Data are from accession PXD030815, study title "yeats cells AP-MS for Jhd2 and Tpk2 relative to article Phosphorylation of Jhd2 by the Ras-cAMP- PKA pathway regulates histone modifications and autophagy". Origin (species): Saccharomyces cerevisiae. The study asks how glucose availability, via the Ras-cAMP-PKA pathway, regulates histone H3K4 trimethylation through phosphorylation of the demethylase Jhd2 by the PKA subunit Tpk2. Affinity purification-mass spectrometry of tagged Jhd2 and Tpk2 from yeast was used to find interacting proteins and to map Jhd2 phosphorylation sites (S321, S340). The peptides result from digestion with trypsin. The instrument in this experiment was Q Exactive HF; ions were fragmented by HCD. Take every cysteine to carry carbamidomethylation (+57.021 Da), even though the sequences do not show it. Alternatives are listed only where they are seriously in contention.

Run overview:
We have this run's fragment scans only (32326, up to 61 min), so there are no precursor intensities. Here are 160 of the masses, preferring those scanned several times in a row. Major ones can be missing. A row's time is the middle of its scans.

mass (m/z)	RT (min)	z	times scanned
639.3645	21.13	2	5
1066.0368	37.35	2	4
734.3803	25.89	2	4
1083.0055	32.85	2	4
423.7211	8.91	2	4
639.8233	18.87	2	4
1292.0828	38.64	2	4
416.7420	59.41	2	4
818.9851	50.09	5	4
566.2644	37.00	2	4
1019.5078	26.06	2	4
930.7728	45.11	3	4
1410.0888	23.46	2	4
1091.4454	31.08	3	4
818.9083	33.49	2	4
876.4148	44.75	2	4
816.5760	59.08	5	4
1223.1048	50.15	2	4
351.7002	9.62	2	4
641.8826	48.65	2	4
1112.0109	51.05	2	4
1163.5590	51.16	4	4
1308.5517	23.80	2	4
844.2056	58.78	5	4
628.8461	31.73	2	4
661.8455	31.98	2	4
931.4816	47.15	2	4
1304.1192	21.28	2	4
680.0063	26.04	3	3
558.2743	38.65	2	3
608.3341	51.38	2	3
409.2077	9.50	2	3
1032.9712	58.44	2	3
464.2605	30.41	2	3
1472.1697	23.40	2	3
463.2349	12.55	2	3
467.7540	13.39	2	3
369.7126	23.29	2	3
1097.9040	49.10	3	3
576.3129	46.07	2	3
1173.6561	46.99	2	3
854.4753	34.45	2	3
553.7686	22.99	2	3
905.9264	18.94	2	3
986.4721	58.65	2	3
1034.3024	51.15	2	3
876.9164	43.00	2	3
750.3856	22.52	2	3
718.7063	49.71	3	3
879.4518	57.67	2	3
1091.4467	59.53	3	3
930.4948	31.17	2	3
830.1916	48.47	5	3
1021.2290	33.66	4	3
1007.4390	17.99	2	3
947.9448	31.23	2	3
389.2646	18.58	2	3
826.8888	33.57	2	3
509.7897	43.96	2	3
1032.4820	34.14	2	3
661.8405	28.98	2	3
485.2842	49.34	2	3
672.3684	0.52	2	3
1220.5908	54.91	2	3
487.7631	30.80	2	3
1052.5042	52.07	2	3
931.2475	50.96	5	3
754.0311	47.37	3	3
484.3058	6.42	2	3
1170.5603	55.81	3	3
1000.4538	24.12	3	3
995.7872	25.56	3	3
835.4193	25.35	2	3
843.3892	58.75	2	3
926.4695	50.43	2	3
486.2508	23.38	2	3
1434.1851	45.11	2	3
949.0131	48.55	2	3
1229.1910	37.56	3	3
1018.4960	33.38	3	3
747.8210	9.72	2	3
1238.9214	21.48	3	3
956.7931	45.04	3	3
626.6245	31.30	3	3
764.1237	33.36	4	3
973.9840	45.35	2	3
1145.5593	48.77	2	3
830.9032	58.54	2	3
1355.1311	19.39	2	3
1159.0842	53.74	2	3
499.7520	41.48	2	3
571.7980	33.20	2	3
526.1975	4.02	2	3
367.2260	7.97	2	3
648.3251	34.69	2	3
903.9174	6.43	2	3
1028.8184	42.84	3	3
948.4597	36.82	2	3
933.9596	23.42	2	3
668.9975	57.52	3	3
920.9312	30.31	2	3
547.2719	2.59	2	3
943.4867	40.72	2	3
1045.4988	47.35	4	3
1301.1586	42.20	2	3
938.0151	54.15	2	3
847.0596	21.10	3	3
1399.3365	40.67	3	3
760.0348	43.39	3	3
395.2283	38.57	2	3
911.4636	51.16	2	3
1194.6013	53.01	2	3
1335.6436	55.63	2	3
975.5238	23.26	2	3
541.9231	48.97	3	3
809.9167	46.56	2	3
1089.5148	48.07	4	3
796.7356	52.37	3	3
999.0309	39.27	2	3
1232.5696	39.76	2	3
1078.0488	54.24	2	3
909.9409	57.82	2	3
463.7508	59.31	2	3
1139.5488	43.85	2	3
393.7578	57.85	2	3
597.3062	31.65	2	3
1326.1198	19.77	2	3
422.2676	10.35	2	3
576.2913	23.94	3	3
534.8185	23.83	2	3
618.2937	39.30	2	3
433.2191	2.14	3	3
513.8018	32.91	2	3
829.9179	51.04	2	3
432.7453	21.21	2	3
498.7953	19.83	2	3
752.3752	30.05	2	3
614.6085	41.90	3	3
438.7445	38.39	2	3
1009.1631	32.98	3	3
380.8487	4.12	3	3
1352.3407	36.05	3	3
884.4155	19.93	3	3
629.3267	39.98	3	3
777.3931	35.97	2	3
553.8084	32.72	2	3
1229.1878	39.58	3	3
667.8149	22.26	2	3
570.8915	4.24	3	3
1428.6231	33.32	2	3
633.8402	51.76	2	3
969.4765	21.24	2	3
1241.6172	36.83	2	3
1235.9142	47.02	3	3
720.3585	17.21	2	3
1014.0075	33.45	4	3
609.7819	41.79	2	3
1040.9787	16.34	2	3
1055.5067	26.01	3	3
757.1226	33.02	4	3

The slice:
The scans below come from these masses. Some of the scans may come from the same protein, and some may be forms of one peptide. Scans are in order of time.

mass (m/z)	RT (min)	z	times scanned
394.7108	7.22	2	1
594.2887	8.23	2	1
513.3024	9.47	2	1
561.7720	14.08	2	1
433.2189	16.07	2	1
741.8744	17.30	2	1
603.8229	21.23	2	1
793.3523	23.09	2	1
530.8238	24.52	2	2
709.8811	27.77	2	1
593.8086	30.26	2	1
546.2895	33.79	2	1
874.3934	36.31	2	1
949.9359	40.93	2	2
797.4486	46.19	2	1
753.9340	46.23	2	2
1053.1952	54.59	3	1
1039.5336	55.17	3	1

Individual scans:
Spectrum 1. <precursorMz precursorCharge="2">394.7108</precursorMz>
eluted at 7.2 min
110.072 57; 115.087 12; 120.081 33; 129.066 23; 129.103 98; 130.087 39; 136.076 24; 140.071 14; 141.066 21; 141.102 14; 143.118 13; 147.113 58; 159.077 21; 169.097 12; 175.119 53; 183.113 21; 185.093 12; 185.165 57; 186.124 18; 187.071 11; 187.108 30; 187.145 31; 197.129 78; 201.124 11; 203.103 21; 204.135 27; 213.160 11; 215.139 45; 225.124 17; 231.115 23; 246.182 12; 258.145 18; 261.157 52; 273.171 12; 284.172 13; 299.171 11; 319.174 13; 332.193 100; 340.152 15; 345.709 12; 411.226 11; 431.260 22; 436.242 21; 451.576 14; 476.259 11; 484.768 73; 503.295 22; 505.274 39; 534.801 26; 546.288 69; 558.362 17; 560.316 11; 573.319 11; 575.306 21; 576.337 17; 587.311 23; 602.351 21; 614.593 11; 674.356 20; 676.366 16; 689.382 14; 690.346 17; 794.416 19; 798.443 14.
Peptide candidates:
- EIDVAGGK (strong)
Fragment assignments: y4 at 332.193, y1-H2O at 129.103, y6 at 546.288, y1 at 147.113, y3 at 261.157, a2 at 215.139, y1-NH3 at 130.087, y2-NH3 at 187.108, y2 at 204.135, y5 at 431.260, y2-H2O at 186.124, b2-H2O at 225.124, b3-H2O at 340.152

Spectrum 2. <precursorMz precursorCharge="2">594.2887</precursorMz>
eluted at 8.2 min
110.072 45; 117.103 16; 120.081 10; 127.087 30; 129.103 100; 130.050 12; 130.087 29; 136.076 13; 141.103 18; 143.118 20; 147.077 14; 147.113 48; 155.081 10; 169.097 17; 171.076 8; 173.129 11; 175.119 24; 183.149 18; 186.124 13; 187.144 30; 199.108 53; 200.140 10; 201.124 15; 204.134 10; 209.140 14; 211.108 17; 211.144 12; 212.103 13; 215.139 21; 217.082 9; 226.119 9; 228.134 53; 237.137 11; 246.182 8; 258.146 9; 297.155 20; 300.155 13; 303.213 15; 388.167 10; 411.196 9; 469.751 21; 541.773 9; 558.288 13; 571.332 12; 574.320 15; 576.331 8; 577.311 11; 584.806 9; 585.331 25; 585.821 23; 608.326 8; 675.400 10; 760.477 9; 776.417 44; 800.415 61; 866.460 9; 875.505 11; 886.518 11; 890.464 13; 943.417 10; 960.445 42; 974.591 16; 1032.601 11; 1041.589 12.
Peptide candidates:
- VQCPEGELQK (moderate)
Fragment assignments: y1-H2O at 129.103, y7 at 800.415, b2 at 228.134, y1 at 147.113, y8 at 960.445, y1-NH3 at 130.087, b2-NH3 at 211.108, y5 at 574.320, internal GEL at 300.155, a2 at 200.140, b3 at 388.167, y8-NH3 at 943.417, y2-NH3 at 258.146

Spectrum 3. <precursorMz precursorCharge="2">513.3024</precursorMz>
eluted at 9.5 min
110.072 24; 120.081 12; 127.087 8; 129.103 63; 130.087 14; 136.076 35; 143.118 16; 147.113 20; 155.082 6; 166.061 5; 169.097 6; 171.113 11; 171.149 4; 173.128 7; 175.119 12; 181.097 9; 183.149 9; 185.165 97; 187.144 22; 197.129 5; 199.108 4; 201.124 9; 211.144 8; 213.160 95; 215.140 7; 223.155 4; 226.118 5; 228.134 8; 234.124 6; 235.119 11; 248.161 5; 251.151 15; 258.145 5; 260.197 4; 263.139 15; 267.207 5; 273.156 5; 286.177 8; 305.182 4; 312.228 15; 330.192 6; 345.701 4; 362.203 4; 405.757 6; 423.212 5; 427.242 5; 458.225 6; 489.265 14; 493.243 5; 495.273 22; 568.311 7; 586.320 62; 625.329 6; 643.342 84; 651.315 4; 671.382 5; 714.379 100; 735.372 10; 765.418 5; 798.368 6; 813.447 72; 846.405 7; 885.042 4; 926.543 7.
Peptide candidates:
- VLVAGPPSTGK (very strong)
Fragment assignments: y8 at 714.379, a2 at 185.165, b2 at 213.160, y7 at 643.342, y9 at 813.447, y1-H2O at 129.103, y6 at 586.320, y1 at 147.113, internal VA-CO at 143.118, b3 at 312.228, y5 at 489.265, y1-NH3 at 130.087, internal VA at 171.113, internal GP-CO at 127.087, internal VAG at 228.134, y6-H2O at 568.311, internal GP at 155.082, y7-H2O at 625.329, internal AGP at 226.118, y3 at 305.182

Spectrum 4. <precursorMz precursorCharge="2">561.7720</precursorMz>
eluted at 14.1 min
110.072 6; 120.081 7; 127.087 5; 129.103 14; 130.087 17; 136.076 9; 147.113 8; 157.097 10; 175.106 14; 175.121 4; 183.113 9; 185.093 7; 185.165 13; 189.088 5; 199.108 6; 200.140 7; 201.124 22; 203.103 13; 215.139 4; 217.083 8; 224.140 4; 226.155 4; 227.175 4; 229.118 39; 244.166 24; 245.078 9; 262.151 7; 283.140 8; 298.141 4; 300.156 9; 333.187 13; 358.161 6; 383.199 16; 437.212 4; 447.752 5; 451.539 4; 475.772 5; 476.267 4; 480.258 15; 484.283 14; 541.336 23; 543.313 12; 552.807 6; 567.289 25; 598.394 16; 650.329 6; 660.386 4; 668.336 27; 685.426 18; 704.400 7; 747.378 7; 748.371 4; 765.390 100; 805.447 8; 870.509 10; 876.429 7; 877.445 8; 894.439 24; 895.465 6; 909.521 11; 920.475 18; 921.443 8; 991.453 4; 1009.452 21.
Peptide candidates:
- LDEPTSFASR (strong)
Fragment assignments: y7 at 765.390, b2 at 229.118, y6 at 668.336, y5 at 567.289, y8 at 894.439, a2 at 201.124, y9 at 1009.452, y7++ at 383.199, y4 at 480.258, y3 at 333.187, internal DE at 245.078, internal DE-CO at 217.083, y8-H2O at 876.429, y7-H2O at 747.378, F immonium at 120.081, y2 at 262.151, y6-H2O at 650.329, internal PT at 199.108, b3 at 358.161, internal TS at 189.088, y1 at 175.121, y9-H2O at 991.453

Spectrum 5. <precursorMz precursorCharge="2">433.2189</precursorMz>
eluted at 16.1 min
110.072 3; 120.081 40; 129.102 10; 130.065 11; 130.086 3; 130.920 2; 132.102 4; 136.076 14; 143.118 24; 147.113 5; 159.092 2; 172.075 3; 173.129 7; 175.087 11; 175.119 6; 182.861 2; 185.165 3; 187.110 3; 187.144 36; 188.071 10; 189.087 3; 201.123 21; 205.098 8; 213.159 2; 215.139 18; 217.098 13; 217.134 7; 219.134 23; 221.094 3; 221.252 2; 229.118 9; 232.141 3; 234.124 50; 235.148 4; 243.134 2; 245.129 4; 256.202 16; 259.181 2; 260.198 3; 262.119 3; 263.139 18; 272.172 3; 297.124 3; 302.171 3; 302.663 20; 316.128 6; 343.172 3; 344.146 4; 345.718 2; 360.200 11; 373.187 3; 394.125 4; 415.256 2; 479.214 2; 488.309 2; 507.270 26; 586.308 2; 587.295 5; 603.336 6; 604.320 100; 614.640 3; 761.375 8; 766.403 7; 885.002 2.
Peptide candidates:
- NFPFQGR (very strong)
Fragment assignments: y5 at 604.320, a2 at 234.124, F immonium at 120.081, y4 at 507.270, y5++ at 302.663, y3 at 360.200, internal FP-CO at 217.134, y1 at 175.119, y5-NH3 at 587.295, internal FP at 245.129, internal PFQ at 373.187, y3-NH3 at 343.172, b2 at 262.119, y2 at 232.141

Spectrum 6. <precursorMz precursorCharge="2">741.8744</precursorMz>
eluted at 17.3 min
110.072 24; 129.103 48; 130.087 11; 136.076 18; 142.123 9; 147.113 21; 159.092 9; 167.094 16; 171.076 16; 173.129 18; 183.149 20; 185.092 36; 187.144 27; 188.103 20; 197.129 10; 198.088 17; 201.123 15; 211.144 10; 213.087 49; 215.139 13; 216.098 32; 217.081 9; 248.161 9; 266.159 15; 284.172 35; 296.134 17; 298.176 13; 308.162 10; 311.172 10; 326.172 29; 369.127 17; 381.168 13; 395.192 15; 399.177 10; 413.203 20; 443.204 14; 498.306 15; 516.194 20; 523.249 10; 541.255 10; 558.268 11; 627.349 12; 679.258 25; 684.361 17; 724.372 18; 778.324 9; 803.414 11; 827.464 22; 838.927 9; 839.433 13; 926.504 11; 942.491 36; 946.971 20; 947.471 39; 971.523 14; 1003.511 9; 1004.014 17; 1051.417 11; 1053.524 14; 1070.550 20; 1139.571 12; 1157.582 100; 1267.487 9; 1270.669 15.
Peptide candidates:
- DPISQDSLETIHK (very strong)
Fragment assignments: y10 at 1157.582, b2 at 213.087, y1-H2O at 129.103, a2 at 185.092, y8 at 942.491, y2 at 284.172, internal SQ at 216.098, b3 at 326.172, internal TI-CO at 187.144, H immonium at 110.072, y7 at 827.464, y1 at 147.113, internal SQ-CO at 188.103, y9 at 1070.550, b4 at 413.203, internal PI-CO at 183.149, internal IS-CO at 173.129, y12++ at 684.361, internal SQ-H2O at 198.088, internal IS at 201.123, y11 at 1270.669, y4 at 498.306, b4-H2O at 395.192, y9-NH3 at 1053.524, internal TI at 215.139, a3 at 298.176, y5 at 627.349, y10-H2O at 1139.571, y1-NH3 at 130.087, b3-H2O at 308.162, internal TI-H2O at 197.129, internal PI at 211.144, b5-H2O at 523.249

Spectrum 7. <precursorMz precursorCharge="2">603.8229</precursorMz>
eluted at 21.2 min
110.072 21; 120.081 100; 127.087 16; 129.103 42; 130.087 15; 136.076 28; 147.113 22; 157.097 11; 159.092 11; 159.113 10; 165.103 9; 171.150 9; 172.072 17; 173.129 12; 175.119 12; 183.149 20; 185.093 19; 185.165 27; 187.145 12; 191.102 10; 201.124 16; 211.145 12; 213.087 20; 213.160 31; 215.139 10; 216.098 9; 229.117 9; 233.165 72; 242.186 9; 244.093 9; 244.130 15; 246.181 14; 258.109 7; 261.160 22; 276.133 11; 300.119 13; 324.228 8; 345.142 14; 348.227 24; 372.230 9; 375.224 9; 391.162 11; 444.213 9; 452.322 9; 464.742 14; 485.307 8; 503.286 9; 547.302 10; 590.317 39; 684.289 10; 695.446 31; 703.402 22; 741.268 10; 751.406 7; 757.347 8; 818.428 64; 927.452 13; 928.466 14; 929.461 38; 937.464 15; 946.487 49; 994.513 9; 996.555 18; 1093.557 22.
Peptide candidates:
- IFQDISQEVK (very strong)
Fragment assignments: F immonium at 120.081, a2 at 233.165, y7 at 818.428, y8 at 946.487, y1-H2O at 129.103, y5 at 590.317, y8-NH3 at 929.461, y9 at 1093.557, y6 at 703.402, b2 at 261.160, y1 at 147.113, internal IS at 201.124, y1-NH3 at 130.087, y8-H2O++ at 464.742, internal SQE at 345.142, y2 at 246.181, internal IS-CO at 173.129, internal FQ at 276.133, internal FQD at 391.162, internal QD at 244.093, internal QDIS at 444.213, y4 at 503.286, internal SQ at 216.098, internal DI at 229.117, y3 at 375.224, internal QE at 258.109

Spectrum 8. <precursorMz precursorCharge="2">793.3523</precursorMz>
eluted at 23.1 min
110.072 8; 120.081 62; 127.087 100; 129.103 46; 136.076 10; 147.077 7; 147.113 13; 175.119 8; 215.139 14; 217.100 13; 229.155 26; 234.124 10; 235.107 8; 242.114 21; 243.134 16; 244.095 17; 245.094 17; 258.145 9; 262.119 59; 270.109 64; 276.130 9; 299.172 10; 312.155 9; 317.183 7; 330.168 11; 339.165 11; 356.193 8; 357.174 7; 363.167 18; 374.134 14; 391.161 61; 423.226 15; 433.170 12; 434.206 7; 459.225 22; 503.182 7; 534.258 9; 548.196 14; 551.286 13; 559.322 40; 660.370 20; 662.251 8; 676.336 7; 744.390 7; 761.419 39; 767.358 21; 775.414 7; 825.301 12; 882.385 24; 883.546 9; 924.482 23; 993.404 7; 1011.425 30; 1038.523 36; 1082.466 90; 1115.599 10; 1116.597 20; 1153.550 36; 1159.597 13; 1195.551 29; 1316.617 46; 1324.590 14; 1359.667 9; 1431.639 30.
Peptide candidates:
- FNEIAEDSEQFEK (very strong)
Fragment assignments: y9 at 1082.466, F immonium at 120.081, b3 at 391.161, b2 at 262.119, y1-H2O at 129.103, y8 at 1011.425, y10 at 1195.551, y7 at 882.385, y6 at 767.358, a3 at 363.167, b2-NH3 at 245.094, y3 at 423.226, b3-NH3 at 374.134, y11 at 1324.590, y1 at 147.113, y4 at 551.286, a2 at 234.124, y4-NH3 at 534.258, y2-H2O at 258.145

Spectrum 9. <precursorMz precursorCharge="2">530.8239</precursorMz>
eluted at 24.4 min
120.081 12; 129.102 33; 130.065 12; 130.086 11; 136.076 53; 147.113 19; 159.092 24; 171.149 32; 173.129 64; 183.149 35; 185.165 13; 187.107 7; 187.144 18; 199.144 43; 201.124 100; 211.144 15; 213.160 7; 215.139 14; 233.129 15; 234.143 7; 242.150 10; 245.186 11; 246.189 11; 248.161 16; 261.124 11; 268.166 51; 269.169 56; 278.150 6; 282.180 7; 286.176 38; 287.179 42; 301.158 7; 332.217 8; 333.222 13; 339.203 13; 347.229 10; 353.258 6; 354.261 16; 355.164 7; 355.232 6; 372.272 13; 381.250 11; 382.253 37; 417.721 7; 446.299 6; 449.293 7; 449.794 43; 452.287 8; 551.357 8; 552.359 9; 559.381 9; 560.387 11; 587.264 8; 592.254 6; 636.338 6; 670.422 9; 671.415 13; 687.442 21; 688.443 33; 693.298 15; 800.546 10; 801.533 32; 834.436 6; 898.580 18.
Peptide candidates:
- YPIQLVVTK (very strong)
Fragment assignments: Y immonium at 136.076, y1-H2O at 129.102, y6 at 687.442, y1 at 147.113, y2 at 248.161, a2 at 233.129, y4-NH3++ at 215.139, y1-NH3 at 130.086, b2 at 261.124, y3 at 347.229, y6-NH3 at 670.422, y5 at 559.381, y8++ at 449.293, y4 at 446.299

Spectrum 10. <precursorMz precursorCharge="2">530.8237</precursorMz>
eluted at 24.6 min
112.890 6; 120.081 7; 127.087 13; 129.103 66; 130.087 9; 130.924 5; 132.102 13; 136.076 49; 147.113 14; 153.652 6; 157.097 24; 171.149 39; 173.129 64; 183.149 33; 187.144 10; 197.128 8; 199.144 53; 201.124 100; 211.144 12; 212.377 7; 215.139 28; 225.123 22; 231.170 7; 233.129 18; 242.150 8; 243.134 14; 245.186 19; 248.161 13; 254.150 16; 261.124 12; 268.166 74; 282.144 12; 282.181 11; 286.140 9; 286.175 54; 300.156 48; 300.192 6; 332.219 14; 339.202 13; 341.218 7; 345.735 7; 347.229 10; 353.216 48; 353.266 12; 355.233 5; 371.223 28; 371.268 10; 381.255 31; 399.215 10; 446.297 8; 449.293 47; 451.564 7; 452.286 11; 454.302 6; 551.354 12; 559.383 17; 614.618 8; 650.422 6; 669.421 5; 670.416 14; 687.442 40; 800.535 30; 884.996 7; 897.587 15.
The same precursor as scan 9 and at about the same time. Shared peaks include scan 9's b2, y1, y2, y3, y4, y5, y6 and y8++.
Peptide candidates:
- YPIQLVVTK (very strong)
Fragment assignments: y1-H2O at 129.103, Y immonium at 136.076, y8++ at 449.293, y6 at 687.442, y4-NH3++ at 215.139, a2 at 233.129, y5 at 559.383, y8 at 897.587, y1 at 147.113, y6-NH3 at 670.416, internal PIQ at 339.202, y2 at 248.161, internal PIQLV at 551.354, b2 at 261.124, internal VVT-H2O at 282.181, internal PIQL at 452.286, y3 at 347.229, y1-NH3 at 130.087, y4 at 446.297, internal QLV at 341.218, internal PIQLVV at 650.422, internal VVT at 300.192, internal IQLV at 454.302, internal IQL at 355.233

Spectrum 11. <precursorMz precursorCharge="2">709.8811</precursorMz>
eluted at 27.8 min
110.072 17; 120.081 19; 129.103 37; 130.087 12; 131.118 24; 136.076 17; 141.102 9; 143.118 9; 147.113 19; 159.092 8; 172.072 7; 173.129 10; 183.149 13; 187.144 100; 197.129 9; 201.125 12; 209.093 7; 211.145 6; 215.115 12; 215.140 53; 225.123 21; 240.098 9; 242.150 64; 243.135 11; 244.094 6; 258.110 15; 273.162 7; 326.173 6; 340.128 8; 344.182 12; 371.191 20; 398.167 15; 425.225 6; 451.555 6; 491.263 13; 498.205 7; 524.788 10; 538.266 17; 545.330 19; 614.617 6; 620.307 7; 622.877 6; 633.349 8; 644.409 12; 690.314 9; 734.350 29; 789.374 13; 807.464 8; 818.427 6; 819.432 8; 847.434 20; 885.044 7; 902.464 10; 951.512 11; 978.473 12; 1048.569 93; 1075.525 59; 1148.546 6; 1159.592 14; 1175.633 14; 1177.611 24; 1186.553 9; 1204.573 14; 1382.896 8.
Peptide candidates:
- LQEPGSYVGEVIK (very strong)
Fragment assignments: y10 at 1048.569, b2 at 242.150, y1-H2O at 129.103, y11 at 1177.611, b2-NH3 at 225.123, b3 at 371.191, y5 at 545.330, y1 at 147.113, Y immonium at 136.076, y11-H2O at 1159.592, y1-NH3 at 130.087, y9 at 951.512, y10++ at 524.788, y7 at 807.464

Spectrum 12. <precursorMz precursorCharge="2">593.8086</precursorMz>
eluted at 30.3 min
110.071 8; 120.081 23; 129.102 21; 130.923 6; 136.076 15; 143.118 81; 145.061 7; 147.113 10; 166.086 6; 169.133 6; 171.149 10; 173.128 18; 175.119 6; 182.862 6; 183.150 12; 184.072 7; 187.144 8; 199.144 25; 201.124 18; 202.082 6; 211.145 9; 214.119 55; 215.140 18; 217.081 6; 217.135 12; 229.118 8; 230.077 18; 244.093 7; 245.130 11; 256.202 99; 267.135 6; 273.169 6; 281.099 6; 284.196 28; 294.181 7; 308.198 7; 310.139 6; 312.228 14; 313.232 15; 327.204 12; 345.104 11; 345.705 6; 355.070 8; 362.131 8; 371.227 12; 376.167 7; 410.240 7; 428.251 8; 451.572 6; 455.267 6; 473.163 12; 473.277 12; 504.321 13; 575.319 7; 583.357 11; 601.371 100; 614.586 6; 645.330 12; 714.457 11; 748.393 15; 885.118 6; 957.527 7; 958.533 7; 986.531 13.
Peptide candidates:
- NDDQIPPLFK (very strong)
Fragment assignments: y5 at 601.371, F immonium at 120.081, y1-H2O at 129.102, b2 at 230.077, y4 at 504.321, b4 at 473.163, b3 at 345.104, y6 at 714.457, y1 at 147.113, internal IPP at 308.198, y2 at 294.181, internal PPLF at 455.267, a2 at 202.082

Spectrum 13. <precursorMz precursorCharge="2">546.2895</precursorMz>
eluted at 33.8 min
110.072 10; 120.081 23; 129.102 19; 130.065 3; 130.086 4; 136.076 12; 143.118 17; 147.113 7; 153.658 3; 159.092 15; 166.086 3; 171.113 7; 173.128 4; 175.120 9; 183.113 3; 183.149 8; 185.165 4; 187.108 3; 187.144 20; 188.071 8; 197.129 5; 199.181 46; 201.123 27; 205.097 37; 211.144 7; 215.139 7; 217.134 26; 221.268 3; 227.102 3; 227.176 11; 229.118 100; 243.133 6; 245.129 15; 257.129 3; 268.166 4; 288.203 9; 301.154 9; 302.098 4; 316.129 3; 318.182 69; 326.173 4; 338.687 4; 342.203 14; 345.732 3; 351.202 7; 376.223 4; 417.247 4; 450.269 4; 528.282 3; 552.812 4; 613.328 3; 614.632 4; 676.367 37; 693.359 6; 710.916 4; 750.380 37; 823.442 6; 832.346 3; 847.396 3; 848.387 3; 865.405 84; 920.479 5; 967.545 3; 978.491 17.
Peptide candidates:
- LLDGFEELR (very strong)
Fragment assignments: y7 at 865.405, a2 at 199.181, y6 at 750.380, F immonium at 120.081, y8 at 978.491, b3 at 342.203, b2 at 227.176, y1 at 175.120, y2 at 288.203, y5 at 693.359, y3 at 417.247, y7-NH3 at 848.387, y7-H2O at 847.396, b5-H2O at 528.282

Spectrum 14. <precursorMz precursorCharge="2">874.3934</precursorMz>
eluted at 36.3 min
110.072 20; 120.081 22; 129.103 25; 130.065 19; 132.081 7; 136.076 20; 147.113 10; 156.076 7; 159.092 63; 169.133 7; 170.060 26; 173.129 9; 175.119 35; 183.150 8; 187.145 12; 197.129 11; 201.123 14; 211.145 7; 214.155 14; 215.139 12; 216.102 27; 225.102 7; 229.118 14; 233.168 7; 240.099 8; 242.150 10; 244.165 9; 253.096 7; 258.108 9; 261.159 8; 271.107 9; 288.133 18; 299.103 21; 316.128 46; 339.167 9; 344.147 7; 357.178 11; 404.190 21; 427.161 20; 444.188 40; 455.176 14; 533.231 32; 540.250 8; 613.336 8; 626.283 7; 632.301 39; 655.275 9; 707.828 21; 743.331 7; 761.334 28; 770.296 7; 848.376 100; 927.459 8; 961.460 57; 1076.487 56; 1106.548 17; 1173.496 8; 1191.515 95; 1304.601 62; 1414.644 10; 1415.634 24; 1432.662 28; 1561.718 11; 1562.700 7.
Peptide candidates:
- WEQLDDLSEVENDR (very strong)
Fragment assignments: y7 at 848.376, y10 at 1191.515, W immonium at 159.092, y11 at 1304.601, y8 at 961.460, y9 at 1076.487, b2 at 316.128, b3 at 444.188, y5 at 632.301, y1 at 175.119, y4 at 533.231, y12 at 1432.662, y12-NH3 at 1415.634, y3 at 404.190, y12-H2O++ at 707.828, b3-NH3 at 427.161, a2 at 288.133, internal LD at 229.118, internal QL-CO at 214.155, internal LS at 201.123, internal QLD at 357.178, internal QL at 242.150, y12-H2O at 1414.644, internal LS-CO at 173.129, internal EQ at 258.108, b5-NH3 at 655.275, b4-NH3 at 540.250, internal EQ-H2O at 240.099, y10-H2O at 1173.496, b6-NH3 at 770.296, internal LDD at 344.147, y6-H2O at 743.331

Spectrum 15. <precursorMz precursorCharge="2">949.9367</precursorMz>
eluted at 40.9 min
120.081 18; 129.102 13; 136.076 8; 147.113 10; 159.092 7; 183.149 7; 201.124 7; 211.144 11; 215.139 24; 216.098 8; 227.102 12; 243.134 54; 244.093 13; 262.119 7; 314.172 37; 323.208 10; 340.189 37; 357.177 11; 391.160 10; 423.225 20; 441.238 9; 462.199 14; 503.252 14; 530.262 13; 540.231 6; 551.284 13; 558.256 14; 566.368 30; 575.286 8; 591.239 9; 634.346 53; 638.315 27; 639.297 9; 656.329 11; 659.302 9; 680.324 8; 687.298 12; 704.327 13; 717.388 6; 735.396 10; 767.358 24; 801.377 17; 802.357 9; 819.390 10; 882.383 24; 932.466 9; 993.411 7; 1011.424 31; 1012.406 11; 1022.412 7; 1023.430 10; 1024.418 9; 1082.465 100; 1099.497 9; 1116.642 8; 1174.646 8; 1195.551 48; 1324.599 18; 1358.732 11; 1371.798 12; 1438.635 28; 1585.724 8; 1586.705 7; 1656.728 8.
Compared with scan 8, this peptide measures about 313.17 Da heavier. Recurring here: scan 8's y3, y4, y6, y7, y8, y9, y10 and y11. Moved by the same mass: scan 8's b2 to 575.286 (b5 here), b3 to 704.327 (b6 here).
Peptide candidates:
- IEAFNEIAEDSEQFEK (very strong)
Fragment assignments: y9 at 1082.465, b2 at 243.134, y10 at 1195.551, b3 at 314.172, y8 at 1011.424, y12 at 1438.635, a2 at 215.139, y7 at 882.383, y6 at 767.358, y3 at 423.225, F immonium at 120.081, y11 at 1324.599, internal EAFN at 462.199, b5-NH3 at 558.256, y4 at 551.284, y1-H2O at 129.102, b6 at 704.327, internal NE at 244.093, b6-NH3 at 687.298, internal NEI at 357.177, y1 at 147.113, internal FNE at 391.160, internal NE-CO at 216.098, b5 at 575.286, y14 at 1656.728, y5 at 680.324, internal FN at 262.119, y8-H2O at 993.411

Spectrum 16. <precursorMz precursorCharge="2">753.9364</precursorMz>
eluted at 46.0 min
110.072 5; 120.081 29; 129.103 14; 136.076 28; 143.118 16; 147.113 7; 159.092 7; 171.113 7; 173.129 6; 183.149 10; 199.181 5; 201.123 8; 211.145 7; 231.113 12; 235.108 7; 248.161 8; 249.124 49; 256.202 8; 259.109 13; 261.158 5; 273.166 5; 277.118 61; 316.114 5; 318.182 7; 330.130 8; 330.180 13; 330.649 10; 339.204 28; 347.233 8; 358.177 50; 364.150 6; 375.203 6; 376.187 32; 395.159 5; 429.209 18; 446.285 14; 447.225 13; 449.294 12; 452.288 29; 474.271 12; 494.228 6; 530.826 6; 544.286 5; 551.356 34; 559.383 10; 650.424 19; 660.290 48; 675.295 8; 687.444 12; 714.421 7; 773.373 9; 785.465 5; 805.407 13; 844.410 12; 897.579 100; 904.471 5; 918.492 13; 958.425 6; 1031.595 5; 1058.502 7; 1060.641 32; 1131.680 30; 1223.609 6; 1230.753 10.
Relative to scan 9, this peptide measures about 446.23 Da heavier. Shared peaks include scan 9's y1, y2, y3, y5, y6 and y8++.
Peptide candidates:
- EFVAYPIQLVVTK (strong)
Fragment assignments: y8 at 897.579, b2 at 277.118, b3-H2O at 358.177, a2 at 249.124, internal PIQLV at 551.356, y9 at 1060.641, b3 at 376.187, y10 at 1131.680, internal PIQL at 452.288, F immonium at 120.081, Y immonium at 136.076, internal PIQ at 339.204, internal PIQLVV at 650.424, internal VA-CO at 143.118, y1-H2O at 129.103, b4 at 447.225, b2-H2O at 259.109, y8++ at 449.294, y6 at 687.444, y11 at 1230.753, internal PI-CO at 183.149, y5 at 559.383, internal VT at 201.123, y3 at 347.233, y2 at 248.161, internal AY at 235.108, y1 at 147.113, internal PI at 211.145, internal FVA at 318.182, internal VA at 171.113, y9++ at 530.826, internal VT-CO at 173.129

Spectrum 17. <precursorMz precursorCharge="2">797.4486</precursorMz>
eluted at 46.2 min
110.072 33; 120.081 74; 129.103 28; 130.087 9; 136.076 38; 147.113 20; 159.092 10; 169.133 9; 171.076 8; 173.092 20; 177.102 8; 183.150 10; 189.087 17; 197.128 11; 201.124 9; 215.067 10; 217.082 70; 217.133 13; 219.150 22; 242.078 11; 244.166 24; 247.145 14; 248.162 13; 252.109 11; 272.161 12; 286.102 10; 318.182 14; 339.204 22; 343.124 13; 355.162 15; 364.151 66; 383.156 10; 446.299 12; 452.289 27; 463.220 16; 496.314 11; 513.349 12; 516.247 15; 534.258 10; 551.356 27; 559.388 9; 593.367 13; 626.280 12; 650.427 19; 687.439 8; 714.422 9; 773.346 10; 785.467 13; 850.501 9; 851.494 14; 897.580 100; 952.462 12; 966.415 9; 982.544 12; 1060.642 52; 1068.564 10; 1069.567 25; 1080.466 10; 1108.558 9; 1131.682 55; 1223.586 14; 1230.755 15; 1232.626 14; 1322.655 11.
Against scan 16, this peptide measures about 87.02 Da heavier. Recurring here: that scan's y1, y2, y5, y6, y8, y9, y10 and y11. Shifted by that mass: that scan's b2 to 364.151 (b3 here), b3 to 463.220 (b4 here), b4 to 534.258 (b5 here).
Peptide candidates:
- SEFVAYPIQLVVTK (very strong)
Fragment assignments: y8 at 897.580, F immonium at 120.081, b2 at 217.082, b3 at 364.151, y10 at 1131.682, y9 at 1060.642, Y immonium at 136.076, y1-H2O at 129.103, internal PIQLV at 551.356, internal PIQL at 452.289, internal PIQ at 339.204, internal FV-CO at 219.150, y1 at 147.113, internal PIQLVV at 650.427, a2 at 189.087, b4 at 463.220, b5-H2O at 516.247, y11 at 1230.755, internal FV at 247.145, internal FVA at 318.182, y2 at 248.162, y4 at 446.299, b5 at 534.258, y5 at 559.388, internal VT at 201.124, y1-NH3 at 130.087, y6 at 687.439

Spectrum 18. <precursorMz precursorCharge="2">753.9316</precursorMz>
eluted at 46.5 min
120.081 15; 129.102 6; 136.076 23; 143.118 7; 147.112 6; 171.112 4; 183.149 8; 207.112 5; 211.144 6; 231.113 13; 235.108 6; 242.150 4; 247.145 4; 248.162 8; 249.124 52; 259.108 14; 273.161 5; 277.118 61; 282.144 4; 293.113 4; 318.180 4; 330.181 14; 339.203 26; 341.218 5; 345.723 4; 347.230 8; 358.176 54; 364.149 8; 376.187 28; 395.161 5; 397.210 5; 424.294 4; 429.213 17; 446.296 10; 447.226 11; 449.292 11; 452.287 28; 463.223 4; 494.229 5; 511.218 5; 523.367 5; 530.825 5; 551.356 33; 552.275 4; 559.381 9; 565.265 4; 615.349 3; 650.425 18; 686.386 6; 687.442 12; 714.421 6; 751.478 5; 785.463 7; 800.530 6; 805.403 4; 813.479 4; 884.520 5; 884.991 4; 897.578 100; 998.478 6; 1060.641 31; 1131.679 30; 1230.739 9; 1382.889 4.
Same precursor as scan 16. Recurring here: that scan's y5, y6, y8, y8++, y9, y9++, y10 and y11.
Peptide candidates:
- EFVAYPIQLVVTK (very strong)
Fragment assignments: y8 at 897.578, b2 at 277.118, b3-H2O at 358.176, a2 at 249.124, internal PIQLV at 551.356, y9 at 1060.641, y10 at 1131.679, b3 at 376.187, internal PIQL at 452.287, internal PIQ at 339.203, Y immonium at 136.076, internal PIQLVV at 650.425, b4-H2O at 429.213, F immonium at 120.081, b2-H2O at 259.108, y6 at 687.442, b4 at 447.226, y8++ at 449.292, y4 at 446.296, y5 at 559.381, y11 at 1230.739, y3 at 347.230, internal PI-CO at 183.149, y2 at 248.162, internal VA-CO at 143.118, y7 at 800.530, internal AY at 235.108, internal PI at 211.144, y1 at 147.112, y1-H2O at 129.102, internal AY-CO at 207.112, internal QLV at 341.218, y9++ at 530.825, internal VA at 171.112, internal FV at 247.145, internal FVA at 318.180, internal IQ at 242.150

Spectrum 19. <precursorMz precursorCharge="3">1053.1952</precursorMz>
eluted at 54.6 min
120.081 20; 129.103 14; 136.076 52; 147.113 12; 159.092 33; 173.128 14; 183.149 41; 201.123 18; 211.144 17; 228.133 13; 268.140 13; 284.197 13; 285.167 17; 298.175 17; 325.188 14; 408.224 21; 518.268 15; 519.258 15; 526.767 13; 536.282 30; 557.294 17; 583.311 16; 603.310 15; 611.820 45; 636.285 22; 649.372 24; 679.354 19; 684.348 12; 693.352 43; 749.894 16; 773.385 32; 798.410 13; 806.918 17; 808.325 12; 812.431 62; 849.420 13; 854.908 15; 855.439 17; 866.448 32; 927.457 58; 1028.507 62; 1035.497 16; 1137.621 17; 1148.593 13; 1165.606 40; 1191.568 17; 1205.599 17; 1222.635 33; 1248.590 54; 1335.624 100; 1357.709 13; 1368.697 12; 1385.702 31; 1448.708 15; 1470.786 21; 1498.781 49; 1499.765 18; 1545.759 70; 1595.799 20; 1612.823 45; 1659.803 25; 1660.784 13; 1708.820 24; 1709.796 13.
Peptide candidates:
- QRPGQGLEWIGYINPGNGYTKYNEKFK (strong)
Fragment assignments: y13 at 1545.759, Y immonium at 136.076, b13 at 1498.781, b14 at 1612.823, b11++ at 611.820, b12++ at 693.352, b10 at 1165.606, b11 at 1222.635, W immonium at 159.092, b8 at 866.448, y13++ at 773.385, b12 at 1385.702, y14 at 1659.803, a13 at 1470.786, b14-NH3 at 1595.799, F immonium at 120.081, b11-NH3 at 1205.599, a10 at 1137.621, b15++ at 855.439, b2 at 285.167, b14++ at 806.918, b13++ at 749.894, b9-NH3 at 1035.497, b10++ at 583.311, y12 at 1448.708, internal NEKF at 519.258, b11-NH3++ at 603.310, internal INP at 325.188, y1-H2O at 129.103, internal IN at 228.133, b2-NH3 at 268.140, b9++ at 526.767, a12 at 1357.709, b14-NH3++ at 798.410, b8-NH3 at 849.420, b10-NH3 at 1148.593, b12-H2O++ at 684.348, y1 at 147.113

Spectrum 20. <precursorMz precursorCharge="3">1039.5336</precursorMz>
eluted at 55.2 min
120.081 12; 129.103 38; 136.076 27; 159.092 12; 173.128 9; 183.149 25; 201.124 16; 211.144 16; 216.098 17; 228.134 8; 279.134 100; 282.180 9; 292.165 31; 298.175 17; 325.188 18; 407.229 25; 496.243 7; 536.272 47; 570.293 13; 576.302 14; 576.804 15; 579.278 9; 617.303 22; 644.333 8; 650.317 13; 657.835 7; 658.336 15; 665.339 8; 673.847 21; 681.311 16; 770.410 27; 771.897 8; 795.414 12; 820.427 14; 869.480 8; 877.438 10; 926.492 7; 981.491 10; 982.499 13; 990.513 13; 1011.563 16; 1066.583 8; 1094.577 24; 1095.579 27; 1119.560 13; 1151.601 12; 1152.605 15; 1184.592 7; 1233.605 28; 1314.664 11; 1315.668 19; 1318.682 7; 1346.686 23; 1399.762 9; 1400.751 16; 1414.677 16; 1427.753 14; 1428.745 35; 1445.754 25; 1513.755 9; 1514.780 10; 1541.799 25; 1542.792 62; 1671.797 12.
Peptide candidates:
- NTAAWHPVIENLVGTVDDDSLVSIYKPY (strong)
Fragment assignments: y2 at 279.134, internal YK at 292.165, b11 at 1233.605, Y immonium at 136.076, y6 at 770.410, y3 at 407.229, b13 at 1445.754, b12 at 1346.686, b11++ at 617.303, b12++ at 673.847, b2 at 216.098, b6 at 681.311, y12 at 1414.677, internal TV at 201.124, b13-H2O at 1427.753, b10 at 1119.560, b9 at 990.513, y4 at 570.293, W immonium at 159.092, b8 at 877.438, y13 at 1513.755, internal TV-CO at 173.128, internal NL at 228.134, b12-NH3++ at 665.339, y7 at 869.480

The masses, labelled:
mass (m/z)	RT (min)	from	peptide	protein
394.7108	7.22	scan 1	EIDVAGGK	-
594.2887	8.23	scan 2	VQCPEGELQK (uncertain)	RVB2, if the peptide is right
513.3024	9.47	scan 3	VLVAGPPSTGK	RVB2
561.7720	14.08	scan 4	LDEPTSFASR	HSP82
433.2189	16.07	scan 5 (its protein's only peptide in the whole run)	NFPFQGR	PUB1 (rests on one peptide)
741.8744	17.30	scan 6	DPISQDSLETIHK	CAT2
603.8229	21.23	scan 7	IFQDISQEVK	SPT6
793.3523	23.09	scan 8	FNEIAEDSEQFEK	HSP82
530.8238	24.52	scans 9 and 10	YPIQLVVTK	HSP82
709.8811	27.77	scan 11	LQEPGSYVGEVIK	RPT6
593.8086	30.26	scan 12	NDDQIPPLFK	CAT2
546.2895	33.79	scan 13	LLDGFEELR	SPT6
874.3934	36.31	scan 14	WEQLDDLSEVENDR	IDI1
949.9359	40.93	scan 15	IEAFNEIAEDSEQFEK	HSP82
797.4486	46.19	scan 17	SEFVAYPIQLVVTK	HSP82
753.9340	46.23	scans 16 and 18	EFVAYPIQLVVTK	HSP82
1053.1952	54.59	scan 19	QRPGQGLEWIGYINPGNGYTKYNEKFK	-
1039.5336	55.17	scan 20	NTAAWHPVIENLVGTVDDDSLVSIYKPY	WTM1

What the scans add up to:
- Scans 4, 8, 9, 10, 15, 16, 17 and 18: 6 peptides of ATP-dependent molecular chaperone HSP82 (HSP82, P02829). These scans cover residues 198-211, 401-416 and 658-667 of its 709 residues.
- Scans 6 and 12: 2 peptides of Carnitine O-acetyltransferase, mitochondrial (CAT2, P32796). These scans cover residues 313-325 and 572-581 of its 670 residues.
- Scans 7 and 13: 2 peptides of Transcription elongation factor SPT6 (SPT6, P23615). These scans cover residues 701-710 and 1101-1109 of its 1451 residues.